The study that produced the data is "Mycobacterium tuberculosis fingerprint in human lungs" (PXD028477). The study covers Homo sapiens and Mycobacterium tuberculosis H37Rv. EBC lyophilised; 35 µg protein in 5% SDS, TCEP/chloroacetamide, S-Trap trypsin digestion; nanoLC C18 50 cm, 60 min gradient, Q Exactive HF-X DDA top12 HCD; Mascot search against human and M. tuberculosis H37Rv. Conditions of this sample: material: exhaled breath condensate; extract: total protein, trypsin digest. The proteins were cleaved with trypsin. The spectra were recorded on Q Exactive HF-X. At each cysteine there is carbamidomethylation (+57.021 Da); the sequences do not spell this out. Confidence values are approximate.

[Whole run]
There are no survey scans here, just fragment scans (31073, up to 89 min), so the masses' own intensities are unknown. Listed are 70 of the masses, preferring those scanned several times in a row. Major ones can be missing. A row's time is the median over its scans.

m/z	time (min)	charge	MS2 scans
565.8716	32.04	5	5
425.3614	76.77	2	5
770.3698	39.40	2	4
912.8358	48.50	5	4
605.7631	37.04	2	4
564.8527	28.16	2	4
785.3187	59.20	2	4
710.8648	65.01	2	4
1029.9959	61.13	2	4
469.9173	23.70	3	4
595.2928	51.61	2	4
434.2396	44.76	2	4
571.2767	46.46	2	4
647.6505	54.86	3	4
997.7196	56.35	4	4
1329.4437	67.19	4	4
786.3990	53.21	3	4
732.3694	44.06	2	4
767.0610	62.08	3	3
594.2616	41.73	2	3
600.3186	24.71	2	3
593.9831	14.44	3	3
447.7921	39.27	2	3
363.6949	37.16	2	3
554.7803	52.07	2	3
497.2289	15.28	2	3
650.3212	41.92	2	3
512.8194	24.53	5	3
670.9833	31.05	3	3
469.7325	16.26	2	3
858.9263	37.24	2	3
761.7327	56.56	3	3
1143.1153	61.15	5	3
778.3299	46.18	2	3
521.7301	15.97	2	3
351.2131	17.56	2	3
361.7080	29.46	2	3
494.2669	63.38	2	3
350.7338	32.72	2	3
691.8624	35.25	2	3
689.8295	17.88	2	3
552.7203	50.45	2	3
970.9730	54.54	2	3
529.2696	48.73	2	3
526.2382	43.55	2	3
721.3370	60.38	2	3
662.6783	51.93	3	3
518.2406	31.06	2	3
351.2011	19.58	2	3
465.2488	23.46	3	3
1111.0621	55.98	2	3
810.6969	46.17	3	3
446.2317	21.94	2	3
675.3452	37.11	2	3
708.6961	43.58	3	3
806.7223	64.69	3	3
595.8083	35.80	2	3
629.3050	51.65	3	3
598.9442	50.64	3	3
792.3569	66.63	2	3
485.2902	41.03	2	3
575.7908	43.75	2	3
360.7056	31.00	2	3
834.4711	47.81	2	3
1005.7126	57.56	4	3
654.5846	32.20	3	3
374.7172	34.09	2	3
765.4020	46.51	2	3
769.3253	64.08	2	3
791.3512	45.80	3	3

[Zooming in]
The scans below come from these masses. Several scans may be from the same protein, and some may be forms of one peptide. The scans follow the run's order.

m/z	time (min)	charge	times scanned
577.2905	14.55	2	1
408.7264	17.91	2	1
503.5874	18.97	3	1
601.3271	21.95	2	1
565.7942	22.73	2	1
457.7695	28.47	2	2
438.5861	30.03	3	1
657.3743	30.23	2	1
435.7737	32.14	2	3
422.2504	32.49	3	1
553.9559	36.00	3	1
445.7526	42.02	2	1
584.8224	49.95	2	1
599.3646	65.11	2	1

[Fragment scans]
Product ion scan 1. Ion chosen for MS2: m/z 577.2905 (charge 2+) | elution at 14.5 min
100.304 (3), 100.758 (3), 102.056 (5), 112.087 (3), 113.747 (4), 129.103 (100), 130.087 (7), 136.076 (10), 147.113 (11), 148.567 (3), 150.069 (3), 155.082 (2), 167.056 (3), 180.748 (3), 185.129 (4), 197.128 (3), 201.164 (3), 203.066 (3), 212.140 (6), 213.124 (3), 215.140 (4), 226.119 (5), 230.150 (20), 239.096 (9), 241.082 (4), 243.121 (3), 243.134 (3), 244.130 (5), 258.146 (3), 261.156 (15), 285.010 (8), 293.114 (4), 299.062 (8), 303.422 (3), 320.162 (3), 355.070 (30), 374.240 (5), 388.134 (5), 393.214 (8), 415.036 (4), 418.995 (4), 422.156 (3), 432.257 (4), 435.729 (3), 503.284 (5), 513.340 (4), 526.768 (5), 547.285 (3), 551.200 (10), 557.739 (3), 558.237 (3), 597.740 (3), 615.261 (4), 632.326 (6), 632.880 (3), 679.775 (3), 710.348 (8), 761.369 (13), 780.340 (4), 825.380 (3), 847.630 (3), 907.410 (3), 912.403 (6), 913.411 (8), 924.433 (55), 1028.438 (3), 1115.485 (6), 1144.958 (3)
Peak assignments:
147.113: y1 +K
261.156: y2 +N
374.240: y3 +I
503.284: y4 +E
632.326: y5 +E
761.369: y6 +E
924.433: y7 +Y
526.768: y8^2 +K
230.150: b2 +TK
393.214: b3 +Y
780.340: b6 +EEE
129.103: y1-H2O
130.087: y1-NH3
244.130: y2-NH3
907.410: y7-NH3
212.140: b2-H2O
213.124: b2-NH3
388.134: internal EEE
422.156: internal YEE
551.200: internal YEEE
102.056: imm(E)
136.076: imm(Y)
Proposed peptide: TKYEEEINK (very high)
Protein: Keratin, type II cytoskeletal 4 (KRT4, P19013, Homo sapiens) (or a close relative)
Probable co-eluting peptide: QEIENSDSDYDREK, 3+, precursor 576.58. Ions: y3 432.257, y4 547.285, y5 710.348, y6 825.380, y7 912.403

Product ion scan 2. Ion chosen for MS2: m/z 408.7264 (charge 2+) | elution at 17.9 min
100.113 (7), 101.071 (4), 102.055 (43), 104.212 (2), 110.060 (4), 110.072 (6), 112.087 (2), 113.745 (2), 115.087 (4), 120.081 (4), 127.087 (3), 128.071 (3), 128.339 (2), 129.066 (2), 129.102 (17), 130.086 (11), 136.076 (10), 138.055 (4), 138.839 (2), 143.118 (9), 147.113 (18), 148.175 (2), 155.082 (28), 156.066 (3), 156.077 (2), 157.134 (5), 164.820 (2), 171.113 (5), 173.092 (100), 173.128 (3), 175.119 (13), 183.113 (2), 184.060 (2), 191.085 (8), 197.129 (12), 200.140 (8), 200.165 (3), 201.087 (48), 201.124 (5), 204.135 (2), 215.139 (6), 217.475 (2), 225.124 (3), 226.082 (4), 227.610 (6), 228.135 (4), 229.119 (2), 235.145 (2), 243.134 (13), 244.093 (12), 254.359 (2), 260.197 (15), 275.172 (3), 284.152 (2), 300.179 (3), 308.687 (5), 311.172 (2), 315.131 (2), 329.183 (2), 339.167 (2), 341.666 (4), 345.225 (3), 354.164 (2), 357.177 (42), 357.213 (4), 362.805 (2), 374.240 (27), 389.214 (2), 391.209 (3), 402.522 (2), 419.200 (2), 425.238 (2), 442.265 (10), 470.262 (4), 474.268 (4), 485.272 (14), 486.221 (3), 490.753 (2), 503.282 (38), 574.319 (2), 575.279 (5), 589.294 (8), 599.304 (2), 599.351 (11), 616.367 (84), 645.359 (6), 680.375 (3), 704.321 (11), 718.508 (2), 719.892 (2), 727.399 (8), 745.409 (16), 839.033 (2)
Peak assignments:
147.113: y1 +K
260.197: y2 +I
374.240: y3 +N
503.282: y4 +E
616.367: y5 +I
308.687: y5^2
745.409: y6 +E
201.087: b2 +AE
129.102: y1-H2O
130.086: y1-NH3
357.213: y3-NH3
485.272: y4-H2O
727.399: y6-H2O
173.092: a2
200.140: internal NI-CO
215.139: internal EI-CO
225.124: internal EI-H2O
226.082: internal EN-H2O
228.135: internal NI
243.134: internal EI
244.093: internal EN
339.167: internal IEN-H2O
357.177: internal IEN
470.262: internal IENI
486.221: internal EIEN
102.055: imm(E)
Proposed peptide: AEIENIK (very high)
Protein: Keratin, type II cytoskeletal 4 (KRT4, P19013, Homo sapiens) (or a close relative)

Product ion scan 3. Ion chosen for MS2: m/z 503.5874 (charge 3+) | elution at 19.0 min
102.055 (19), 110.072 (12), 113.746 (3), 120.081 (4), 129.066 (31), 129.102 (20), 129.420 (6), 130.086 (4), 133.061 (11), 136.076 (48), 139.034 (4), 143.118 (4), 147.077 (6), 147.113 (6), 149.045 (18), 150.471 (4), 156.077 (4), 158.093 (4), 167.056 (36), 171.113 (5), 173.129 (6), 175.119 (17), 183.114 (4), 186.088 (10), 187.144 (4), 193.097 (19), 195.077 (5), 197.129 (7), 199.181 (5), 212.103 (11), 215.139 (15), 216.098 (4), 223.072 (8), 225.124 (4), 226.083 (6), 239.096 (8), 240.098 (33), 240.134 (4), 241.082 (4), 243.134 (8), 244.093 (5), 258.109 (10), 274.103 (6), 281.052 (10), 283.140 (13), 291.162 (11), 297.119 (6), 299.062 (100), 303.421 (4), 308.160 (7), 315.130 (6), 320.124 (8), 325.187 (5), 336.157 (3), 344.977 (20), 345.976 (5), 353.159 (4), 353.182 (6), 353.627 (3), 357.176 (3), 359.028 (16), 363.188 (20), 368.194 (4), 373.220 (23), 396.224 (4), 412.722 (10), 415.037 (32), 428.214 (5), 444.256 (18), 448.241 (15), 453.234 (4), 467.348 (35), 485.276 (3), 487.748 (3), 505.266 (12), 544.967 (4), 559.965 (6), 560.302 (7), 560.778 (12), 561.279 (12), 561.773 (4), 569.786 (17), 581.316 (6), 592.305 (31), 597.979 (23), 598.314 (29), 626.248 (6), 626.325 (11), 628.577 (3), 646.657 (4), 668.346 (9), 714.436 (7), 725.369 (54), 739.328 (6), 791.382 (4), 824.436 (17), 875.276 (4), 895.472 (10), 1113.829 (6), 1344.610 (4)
Peak assignments:
175.119: y1 +R
373.220: y3 +PT
444.256: y4 +A
581.316: y5 +H
291.162: y5^2
668.346: y6 +S
725.369: y7 +G
363.188: y7^2
824.436: y8 +V
412.722: y8^2
895.472: y9 +A
448.241: y9^2
505.266: y10^2 +N
569.786: y11^2 +E
626.325: y12^2 +L
258.109: b2 +EQ
158.093: y1-NH3
560.778: y11-H2O^2
240.098: b2-H2O
241.082: b2-NH3
353.182: b3-H2O
102.055: a1
297.119: internal ENA-H2O
315.130: internal ENA
353.159: internal GSHA
357.176: internal LEN
428.214: internal LENA
110.072: imm(H)
561.279: y11-H2O^2 M+1
Proposed peptide: EQLENAVGSHAPTR (very high)
Protein: Proteasome-associated ATPase (mpa, P9WQN5, Mycobacterium tuberculosis)

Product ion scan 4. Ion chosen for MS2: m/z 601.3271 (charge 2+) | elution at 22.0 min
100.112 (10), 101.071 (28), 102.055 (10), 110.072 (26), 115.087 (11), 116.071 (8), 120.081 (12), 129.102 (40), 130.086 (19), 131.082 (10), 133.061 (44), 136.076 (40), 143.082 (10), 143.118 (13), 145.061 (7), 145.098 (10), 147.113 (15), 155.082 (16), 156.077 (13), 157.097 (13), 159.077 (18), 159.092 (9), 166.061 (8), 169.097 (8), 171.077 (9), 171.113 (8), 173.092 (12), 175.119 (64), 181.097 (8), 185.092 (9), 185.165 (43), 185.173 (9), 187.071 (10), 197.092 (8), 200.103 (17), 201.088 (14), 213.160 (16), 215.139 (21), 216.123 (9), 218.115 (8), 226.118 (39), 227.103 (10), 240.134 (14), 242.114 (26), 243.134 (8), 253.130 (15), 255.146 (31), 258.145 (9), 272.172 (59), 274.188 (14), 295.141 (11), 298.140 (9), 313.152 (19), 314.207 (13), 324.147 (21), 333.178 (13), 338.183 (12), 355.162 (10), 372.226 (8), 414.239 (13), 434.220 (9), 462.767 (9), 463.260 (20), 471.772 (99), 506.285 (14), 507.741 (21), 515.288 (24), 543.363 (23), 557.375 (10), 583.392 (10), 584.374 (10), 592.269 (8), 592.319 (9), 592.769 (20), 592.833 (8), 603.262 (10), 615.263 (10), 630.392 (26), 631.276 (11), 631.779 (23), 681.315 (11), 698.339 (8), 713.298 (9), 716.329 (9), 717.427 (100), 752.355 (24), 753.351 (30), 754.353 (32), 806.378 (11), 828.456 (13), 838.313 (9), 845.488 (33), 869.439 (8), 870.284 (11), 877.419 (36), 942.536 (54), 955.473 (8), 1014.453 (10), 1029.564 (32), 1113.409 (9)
Peak assignments:
175.119: y1 +R
274.188: y2 +V
543.363: y5 +GLV
630.392: y6 +S
717.427: y7 +S
845.488: y8 +Q
942.536: y9 +P
471.772: y9^2
1029.564: y10 +S
515.288: y10^2
173.092: b2 +AT
716.329: b8
828.456: y8-NH3
414.239: y8-H2O^2
462.767: y9-H2O^2
463.260: y9-NH3^2
506.285: y10-H2O^2
155.082: b2-H2O
242.114: b3-H2O
145.098: a2
592.319: parent-H2O^2
240.134: internal SGL-H2O
258.145: internal SGL
295.141: internal SPQ-H2O
313.152: internal SPQ
101.071: imm(Q)
Proposed peptide: ATSPQSSGLVVR (high)
Protein: Uncharacterized protein Rv0955 (Rv0955, P9WKN3, Mycobacterium tuberculosis)

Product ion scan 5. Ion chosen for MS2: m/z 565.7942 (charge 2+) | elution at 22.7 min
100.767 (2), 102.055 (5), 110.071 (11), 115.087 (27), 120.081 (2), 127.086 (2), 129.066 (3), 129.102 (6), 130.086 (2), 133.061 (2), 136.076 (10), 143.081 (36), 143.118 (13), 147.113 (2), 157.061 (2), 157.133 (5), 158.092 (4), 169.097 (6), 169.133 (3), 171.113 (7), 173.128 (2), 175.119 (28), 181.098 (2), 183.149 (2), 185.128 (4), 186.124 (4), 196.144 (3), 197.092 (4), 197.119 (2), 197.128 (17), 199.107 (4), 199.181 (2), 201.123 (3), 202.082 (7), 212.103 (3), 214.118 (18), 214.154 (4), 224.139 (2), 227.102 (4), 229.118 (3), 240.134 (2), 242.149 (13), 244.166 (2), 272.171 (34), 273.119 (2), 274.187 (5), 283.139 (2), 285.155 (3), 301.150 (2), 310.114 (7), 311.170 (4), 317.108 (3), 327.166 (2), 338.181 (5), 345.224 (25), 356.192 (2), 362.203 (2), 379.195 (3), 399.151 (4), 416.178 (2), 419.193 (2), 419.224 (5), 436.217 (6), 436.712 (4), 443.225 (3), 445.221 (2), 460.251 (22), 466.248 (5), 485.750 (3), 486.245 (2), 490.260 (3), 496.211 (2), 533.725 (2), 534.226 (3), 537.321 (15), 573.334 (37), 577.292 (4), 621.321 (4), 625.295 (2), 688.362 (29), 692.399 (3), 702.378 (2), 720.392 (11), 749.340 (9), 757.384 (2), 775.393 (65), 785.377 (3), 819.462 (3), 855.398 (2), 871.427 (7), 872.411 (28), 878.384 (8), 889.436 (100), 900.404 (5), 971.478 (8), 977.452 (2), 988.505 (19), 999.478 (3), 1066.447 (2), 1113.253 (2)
Peak assignments:
175.119: y1 +R
274.187: y2 +V
345.224: y3 +A
460.251: y4 +D
573.334: y5 +I
688.362: y6 +D
775.393: y7 +S
889.436: y8 +N
445.221: y8^2
988.505: y9 +V
143.081: b2 +AA
242.149: b3 +V
356.192: b4 +N
443.225: b5 +S
158.092: y1-NH3
757.384: y7-H2O
379.195: y7-H2O^2
871.427: y8-H2O
872.411: y8-NH3
436.217: y8-H2O^2
436.712: y8-NH3^2
971.478: y9-NH3
485.750: y9-H2O^2
486.245: y9-NH3^2
224.139: b3-H2O
338.181: b4-H2O
115.087: a2
214.154: a3
143.118: internal AV-CO
171.113: internal AV
186.124: internal VN-CO
201.123: internal DI-CO
202.082: internal NS
214.118: internal VN
229.118: internal DI
283.139: internal VNS-H2O
285.155: internal AVN
301.150: internal VNS
317.108: internal NSD
416.178: internal VNSD
Proposed peptide: AAVNSDIDAVR (very high)
Protein: F420H(2)-dependent biliverdin reductase (Rv2074, P9WLL7, Mycobacterium tuberculosis)
Probable co-eluting peptide: KSELYVVEGDSAGGSAK, 3+, precursor 566.28. Ions: y1 147.113, y4 362.203, y5 419.224, y6 490.260, y7 577.292, b5 621.321, b6 720.392, y9 749.340, b7 819.462, y10 878.384, y11 977.452

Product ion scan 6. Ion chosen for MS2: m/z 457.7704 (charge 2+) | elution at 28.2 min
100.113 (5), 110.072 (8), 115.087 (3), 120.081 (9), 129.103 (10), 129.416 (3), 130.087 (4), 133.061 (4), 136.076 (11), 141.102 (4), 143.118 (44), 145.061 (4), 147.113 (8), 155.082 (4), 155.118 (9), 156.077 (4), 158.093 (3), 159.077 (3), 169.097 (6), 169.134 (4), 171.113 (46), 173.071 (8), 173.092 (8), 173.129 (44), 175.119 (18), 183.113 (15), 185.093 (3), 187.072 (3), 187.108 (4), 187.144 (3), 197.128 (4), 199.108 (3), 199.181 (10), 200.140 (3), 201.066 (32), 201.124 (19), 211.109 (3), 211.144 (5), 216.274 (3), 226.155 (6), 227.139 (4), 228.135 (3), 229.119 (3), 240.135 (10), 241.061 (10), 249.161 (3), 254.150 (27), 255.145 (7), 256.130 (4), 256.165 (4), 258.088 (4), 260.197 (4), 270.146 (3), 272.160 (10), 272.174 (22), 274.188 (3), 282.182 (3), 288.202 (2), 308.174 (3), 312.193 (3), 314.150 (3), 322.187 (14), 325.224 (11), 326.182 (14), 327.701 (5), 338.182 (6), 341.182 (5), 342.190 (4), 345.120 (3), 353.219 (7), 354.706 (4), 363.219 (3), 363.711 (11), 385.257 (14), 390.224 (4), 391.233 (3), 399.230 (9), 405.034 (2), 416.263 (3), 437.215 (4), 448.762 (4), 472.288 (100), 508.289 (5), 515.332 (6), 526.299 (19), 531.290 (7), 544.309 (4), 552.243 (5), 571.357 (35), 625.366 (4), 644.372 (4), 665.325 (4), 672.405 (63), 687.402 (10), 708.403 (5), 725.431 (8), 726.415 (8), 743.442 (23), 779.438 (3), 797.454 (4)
Peak assignments: -
Proposed peptide: no confident match

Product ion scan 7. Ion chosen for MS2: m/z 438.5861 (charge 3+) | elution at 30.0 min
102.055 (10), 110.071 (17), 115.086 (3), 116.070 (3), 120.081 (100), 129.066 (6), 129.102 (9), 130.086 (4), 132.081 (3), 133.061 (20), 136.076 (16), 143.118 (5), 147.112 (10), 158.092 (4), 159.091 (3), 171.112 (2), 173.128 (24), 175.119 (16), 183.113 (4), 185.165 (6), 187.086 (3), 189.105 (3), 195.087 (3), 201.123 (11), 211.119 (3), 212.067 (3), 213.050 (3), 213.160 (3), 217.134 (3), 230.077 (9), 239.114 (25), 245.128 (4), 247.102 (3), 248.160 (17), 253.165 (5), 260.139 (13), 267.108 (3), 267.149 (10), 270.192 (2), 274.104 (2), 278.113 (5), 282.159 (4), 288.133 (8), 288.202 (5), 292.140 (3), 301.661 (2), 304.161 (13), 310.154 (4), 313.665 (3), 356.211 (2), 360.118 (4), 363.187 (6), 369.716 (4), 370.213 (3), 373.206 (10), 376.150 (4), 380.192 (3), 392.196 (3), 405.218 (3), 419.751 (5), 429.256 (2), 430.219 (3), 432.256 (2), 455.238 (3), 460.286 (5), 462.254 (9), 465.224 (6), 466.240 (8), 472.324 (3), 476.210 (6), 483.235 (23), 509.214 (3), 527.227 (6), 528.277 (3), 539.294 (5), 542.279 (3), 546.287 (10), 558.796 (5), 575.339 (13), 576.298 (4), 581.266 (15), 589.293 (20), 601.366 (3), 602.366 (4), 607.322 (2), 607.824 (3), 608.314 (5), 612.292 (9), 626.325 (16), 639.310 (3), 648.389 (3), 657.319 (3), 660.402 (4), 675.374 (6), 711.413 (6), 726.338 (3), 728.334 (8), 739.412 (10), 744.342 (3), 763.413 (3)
Peak assignments:
147.112: y1 +K
248.160: y2 +T
363.187: y3 +D
462.254: y4 +V
575.339: y5 +L
270.192: b2 +LR
539.294: b5 +PGD
626.325: b6 +S
313.665: b6^2
739.412: b7 +L
370.213: b7^2
129.102: y1-H2O
130.086: y1-NH3
116.070: y2-NH3^2
253.165: b2-NH3
175.119: b3-H2O^2
608.314: b6-H2O
711.413: a7
Proposed peptide: LRPGDSLLVDTK (very high)
Protein: Proteasome-associated ATPase (mpa, P9WQN5, Mycobacterium tuberculosis)

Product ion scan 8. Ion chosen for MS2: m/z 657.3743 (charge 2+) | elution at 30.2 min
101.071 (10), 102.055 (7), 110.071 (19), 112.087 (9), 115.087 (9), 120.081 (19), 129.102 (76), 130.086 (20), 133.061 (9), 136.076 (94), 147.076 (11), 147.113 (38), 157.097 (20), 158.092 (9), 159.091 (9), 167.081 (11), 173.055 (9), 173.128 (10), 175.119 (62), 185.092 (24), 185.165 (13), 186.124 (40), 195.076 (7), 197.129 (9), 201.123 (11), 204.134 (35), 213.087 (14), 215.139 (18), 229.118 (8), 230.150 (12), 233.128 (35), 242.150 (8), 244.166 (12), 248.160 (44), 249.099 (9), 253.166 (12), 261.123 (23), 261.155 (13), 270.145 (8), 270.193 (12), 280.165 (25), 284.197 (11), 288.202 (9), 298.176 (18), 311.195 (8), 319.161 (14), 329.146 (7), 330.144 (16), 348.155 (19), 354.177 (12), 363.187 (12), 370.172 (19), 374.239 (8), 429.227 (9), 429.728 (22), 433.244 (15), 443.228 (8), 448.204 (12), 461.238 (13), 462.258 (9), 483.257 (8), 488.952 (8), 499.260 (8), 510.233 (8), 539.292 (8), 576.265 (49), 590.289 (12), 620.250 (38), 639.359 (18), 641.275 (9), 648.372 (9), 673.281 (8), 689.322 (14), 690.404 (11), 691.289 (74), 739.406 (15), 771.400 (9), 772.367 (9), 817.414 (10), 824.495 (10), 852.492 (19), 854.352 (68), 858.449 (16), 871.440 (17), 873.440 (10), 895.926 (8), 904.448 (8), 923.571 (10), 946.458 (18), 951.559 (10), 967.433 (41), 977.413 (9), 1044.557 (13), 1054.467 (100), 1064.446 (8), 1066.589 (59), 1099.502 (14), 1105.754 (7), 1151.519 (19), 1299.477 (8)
Same neutral mass as scan 7, in a different charge state and at about the same time. Recurring here: scan 7's b2, b5, b7, y1, y2, y3 and y4.
Peak assignments:
147.113: y1 +K
248.160: y2 +T
363.187: y3 +D
462.258: y4 +V
1044.557: y10
270.193: b2 +LR
539.292: b5 +PGD
739.406: b7 +SL
852.492: b8 +L
951.559: b9 +V
1066.589: b10 +D
129.102: y1-H2O
130.086: y1-NH3
230.150: y2-H2O
253.166: b2-NH3
824.495: a8
923.571: a9
648.372: parent-H2O^2
112.087: imm(R-NH3)
Proposed peptide: LRPGDSLLVDTK (very high)
Protein: Proteasome-associated ATPase (mpa, P9WQN5, Mycobacterium tuberculosis)
Probable co-eluting peptide: YPSLYAGDEDGK, 2+, precursor 657.79. Ions: y2 204.134, b2 261.123, y3 319.161, b3 348.155, y4 448.204, b4 461.238, y6 620.250, y7 691.289, y8 854.352, y9 967.433, y10 1054.467, y11 1151.519

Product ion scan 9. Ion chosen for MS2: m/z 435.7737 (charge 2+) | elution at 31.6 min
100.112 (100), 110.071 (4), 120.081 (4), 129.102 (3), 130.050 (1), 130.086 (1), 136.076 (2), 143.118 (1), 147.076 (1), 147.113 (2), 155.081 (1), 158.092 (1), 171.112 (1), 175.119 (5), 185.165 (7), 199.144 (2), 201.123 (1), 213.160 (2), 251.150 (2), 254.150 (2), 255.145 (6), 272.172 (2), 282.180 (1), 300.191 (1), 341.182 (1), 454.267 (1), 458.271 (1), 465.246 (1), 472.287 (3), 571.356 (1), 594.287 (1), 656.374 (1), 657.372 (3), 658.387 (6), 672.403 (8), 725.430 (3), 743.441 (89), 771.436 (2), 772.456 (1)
Peak assignments:
175.119: y1 +R
472.287: y4 +SPL
571.356: y5 +V
658.387: y6 +S
213.160: b2 +LV
300.191: b3 +S
158.092: y1-NH3
282.180: b3-H2O
185.165: a2
Proposed peptide: LVSVSPLR (high) / LVSVSLPR (very low)
Two adjacent residues could be the other way round.
Protein: Probable biotin sulfoxide reductase BisC (BDS reductase) (BSO reductase) (bisC, O06817, Mycobacterium tuberculosis)

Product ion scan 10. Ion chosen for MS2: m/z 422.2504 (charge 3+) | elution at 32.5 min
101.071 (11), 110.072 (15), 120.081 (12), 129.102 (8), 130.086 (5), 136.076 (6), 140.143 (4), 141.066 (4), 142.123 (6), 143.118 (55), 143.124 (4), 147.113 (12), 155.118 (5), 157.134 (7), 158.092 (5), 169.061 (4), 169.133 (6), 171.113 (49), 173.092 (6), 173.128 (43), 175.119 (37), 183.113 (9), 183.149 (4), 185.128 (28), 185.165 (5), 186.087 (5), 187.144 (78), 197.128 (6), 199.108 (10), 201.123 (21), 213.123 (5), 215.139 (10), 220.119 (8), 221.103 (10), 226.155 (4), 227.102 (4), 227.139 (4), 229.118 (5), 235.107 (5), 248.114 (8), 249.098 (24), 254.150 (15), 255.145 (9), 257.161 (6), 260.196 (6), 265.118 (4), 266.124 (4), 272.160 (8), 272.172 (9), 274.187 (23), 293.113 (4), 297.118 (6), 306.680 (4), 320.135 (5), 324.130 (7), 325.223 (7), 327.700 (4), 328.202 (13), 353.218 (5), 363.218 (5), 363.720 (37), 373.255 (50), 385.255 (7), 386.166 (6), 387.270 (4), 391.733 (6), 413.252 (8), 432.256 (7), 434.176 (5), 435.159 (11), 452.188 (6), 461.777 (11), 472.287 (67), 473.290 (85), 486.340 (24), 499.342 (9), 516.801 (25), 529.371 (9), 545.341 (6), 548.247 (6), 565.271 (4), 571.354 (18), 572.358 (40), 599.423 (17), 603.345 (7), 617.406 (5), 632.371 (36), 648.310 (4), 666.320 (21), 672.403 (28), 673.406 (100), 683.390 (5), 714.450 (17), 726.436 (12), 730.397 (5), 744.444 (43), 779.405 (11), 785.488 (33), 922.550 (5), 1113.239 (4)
Peak assignments:
175.119: y1 +R
274.187: y2 +V
373.255: y3 +V
486.340: y4 +L
599.423: y5 +L
714.450: y6 +D
785.488: y7 +A
922.550: y8 +H
461.777: y8^2
215.139: b2 +TI
666.320: b6
779.405: b7 +L
158.092: y1-NH3
257.161: y2-NH3
516.801: y9-H2O^2
197.128: b2-H2O
648.310: b6-H2O
187.144: a2
324.130: internal HAD
452.188: internal QHAD
101.071: imm(Q)
110.072: imm(H)
Proposed peptide: TIQHADLLVVR (very high)
Protein: Large ribosomal subunit protein bL25 (rplY, P9WHB5, Mycobacterium tuberculosis)
Probable co-eluting peptide: VATVSLPR, 2+, precursor 421.76. Ions: b2 171.113, b3 272.160, y2 272.172, y3 385.255, y4 472.287, y5 571.354, y6 672.403

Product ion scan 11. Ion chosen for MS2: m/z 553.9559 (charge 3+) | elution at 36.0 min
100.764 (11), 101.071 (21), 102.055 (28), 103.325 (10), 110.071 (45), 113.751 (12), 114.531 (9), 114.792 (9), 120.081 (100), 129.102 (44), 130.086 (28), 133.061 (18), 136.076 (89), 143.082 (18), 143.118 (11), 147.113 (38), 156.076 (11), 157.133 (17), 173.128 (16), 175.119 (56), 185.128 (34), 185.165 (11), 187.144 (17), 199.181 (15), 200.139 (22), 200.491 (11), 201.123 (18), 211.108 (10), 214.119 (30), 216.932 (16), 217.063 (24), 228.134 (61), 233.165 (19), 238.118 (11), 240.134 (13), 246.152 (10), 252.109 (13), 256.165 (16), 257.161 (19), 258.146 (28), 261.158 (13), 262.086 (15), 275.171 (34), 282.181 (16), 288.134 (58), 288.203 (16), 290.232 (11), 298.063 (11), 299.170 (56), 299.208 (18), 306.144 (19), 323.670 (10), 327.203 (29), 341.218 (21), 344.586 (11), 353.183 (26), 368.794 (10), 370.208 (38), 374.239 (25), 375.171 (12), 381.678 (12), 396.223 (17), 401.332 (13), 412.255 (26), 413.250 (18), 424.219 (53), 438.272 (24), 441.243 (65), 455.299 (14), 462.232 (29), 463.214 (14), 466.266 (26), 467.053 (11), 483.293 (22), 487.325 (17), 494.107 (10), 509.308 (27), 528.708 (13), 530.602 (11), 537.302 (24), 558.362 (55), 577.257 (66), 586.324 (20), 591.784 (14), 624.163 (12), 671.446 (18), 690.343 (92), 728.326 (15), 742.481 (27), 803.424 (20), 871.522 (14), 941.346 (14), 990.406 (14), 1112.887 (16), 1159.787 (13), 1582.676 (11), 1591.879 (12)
Peak assignments:
147.113: y1 +K
275.171: y2 +Q
374.239: y3 +V
487.325: y4 +L
558.362: y5 +A
671.446: y6 +I
742.481: y7 +A
871.522: y8 +E
586.324: y10^2 +HY
262.086: b2 +M[Oxidation]N
375.171: b3 +L
129.102: y1-H2O
130.086: y1-NH3
257.161: y2-H2O
258.146: y2-NH3
256.165: internal AIA
341.218: internal LVQ
412.255: internal ALVQ
101.071: imm(Q)
102.055: imm(E)
110.071: imm(H)
136.076: imm(Y)
Proposed peptide: M[Oxidation]NLNHYEAIALVQK (very high)
Protein: Triosephosphate isomerase (tpiA, P9WG43, Mycobacterium tuberculosis)

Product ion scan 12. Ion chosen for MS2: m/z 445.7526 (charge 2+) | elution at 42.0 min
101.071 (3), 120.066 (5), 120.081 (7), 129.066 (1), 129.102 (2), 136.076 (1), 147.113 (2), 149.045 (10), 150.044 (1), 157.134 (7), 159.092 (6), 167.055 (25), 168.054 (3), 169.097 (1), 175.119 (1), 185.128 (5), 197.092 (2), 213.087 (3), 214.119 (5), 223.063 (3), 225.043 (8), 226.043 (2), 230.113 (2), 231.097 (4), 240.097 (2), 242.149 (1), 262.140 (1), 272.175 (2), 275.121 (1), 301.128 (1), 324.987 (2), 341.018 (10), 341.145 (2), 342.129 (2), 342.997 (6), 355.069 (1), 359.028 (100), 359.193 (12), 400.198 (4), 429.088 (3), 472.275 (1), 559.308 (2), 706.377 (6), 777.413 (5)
Peak assignments:
147.113: y1 +K
262.140: y2 +D
359.193: y3 +P
472.275: y4 +L
559.308: y5 +S
706.377: y6 +F
777.413: y7 +A
185.128: b2 +IA
129.102: y1-H2O
157.134: a2
120.081: imm(F)
Proposed peptide: IAFSLPDK (very high)
Protein: Triosephosphate isomerase (tpiA, P9WG43, Mycobacterium tuberculosis)

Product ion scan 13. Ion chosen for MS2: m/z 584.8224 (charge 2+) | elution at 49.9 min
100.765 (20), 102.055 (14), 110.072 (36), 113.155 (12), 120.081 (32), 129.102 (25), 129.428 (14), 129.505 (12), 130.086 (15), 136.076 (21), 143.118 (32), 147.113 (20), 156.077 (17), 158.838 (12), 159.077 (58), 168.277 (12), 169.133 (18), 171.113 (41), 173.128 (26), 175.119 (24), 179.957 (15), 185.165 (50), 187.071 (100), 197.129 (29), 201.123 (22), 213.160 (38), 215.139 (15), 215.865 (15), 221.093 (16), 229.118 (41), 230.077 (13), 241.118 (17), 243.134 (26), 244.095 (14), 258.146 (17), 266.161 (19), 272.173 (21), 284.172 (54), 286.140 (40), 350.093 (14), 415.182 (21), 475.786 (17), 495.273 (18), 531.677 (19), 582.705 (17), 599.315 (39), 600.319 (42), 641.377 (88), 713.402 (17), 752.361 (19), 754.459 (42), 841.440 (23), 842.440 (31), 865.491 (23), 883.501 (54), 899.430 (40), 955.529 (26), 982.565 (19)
Peak assignments:
147.113: y1 +K
284.172: y2 +H
641.377: y5 +PFL
754.459: y6 +L
883.501: y7 +E
982.565: y8 +V
187.071: b2 +DA
286.140: b3 +V
415.182: b4 +E
129.102: y1-H2O
130.086: y1-NH3
266.161: y2-H2O
865.491: y7-H2O
159.077: a2
258.146: a3
495.273: internal PFLH
102.055: imm(E)
110.072: imm(H)
120.081: imm(F)
Proposed peptide: DAVELPFLHK (very high)
Protein: Proteasome-associated ATPase (mpa, P9WQN5, Mycobacterium tuberculosis)

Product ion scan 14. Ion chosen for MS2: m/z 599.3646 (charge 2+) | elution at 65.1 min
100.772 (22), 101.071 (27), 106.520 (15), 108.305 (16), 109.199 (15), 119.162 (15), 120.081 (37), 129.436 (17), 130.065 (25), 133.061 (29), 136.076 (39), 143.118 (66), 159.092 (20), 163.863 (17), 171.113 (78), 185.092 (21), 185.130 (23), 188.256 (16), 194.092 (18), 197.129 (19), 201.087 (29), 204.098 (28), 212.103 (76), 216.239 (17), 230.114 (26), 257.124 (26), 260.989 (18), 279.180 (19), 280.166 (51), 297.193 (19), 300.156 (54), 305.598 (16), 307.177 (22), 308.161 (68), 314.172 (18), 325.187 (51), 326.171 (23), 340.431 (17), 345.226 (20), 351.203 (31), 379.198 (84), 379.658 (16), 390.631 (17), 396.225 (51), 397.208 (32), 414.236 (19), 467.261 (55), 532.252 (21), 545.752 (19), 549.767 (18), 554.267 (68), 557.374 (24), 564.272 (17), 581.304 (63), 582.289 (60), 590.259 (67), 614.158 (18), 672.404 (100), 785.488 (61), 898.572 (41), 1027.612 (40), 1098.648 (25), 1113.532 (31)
Peak assignments:
345.226: y3 +GLR
557.374: y5 +IV
672.404: y6 +D
785.488: y7 +L
898.572: y8 +L
1027.612: y9 +E
1098.648: y10 +A
171.113: b2 +VA
300.156: b3 +E
143.118: a2
314.172: internal AEL
Proposed peptide: VAELLDIVGLR (very high)
Protein: Oligopeptide transport ATP-binding protein OppD (oppD, P9WQJ5, Mycobacterium tuberculosis)

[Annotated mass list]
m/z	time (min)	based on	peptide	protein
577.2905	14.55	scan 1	TKYEEEINK	KRT4 (or a close relative)
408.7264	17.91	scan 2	AEIENIK	KRT4 (or a close relative)
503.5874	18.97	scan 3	EQLENAVGSHAPTR	mpa
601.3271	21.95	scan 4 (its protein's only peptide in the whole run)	ATSPQSSGLVVR	Rv0955 (rests on one peptide)
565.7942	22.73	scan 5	AAVNSDIDAVR	Rv2074
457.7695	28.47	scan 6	unknown	-
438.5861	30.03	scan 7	LRPGDSLLVDTK	mpa
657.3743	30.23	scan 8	LRPGDSLLVDTK	mpa
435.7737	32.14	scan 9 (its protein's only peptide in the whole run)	LVSVSPLR	bisC (rests on one peptide)
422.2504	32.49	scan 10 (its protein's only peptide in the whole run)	TIQHADLLVVR	rplY (rests on one peptide)
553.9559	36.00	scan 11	M[Oxidation]NLNHYEAIALVQK	tpiA
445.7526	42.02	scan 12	IAFSLPDK	tpiA
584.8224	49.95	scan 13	DAVELPFLHK	mpa
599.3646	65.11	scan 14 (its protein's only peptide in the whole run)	VAELLDIVGLR	oppD (rests on one peptide)

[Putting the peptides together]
- Scans 1 and 2: 2 peptides of Keratin, type II cytoskeletal 4 (KRT4, P19013, Homo sapiens). These scans cover residues 225-233 and 367-373 of its 520 residues. 1 of the peptides could also come from a close relative.
- Scans 3, 7, 8 and 13: 3 peptides of Proteasome-associated ATPase (mpa, P9WQN5, Mycobacterium tuberculosis). These scans cover residues 38-51, 214-225 and 266-275 of its 609 residues.
- Scans 11 and 12: 2 peptides of Triosephosphate isomerase (tpiA, P9WG43, Mycobacterium tuberculosis). These scans cover residues 13-34 of its 261 residues.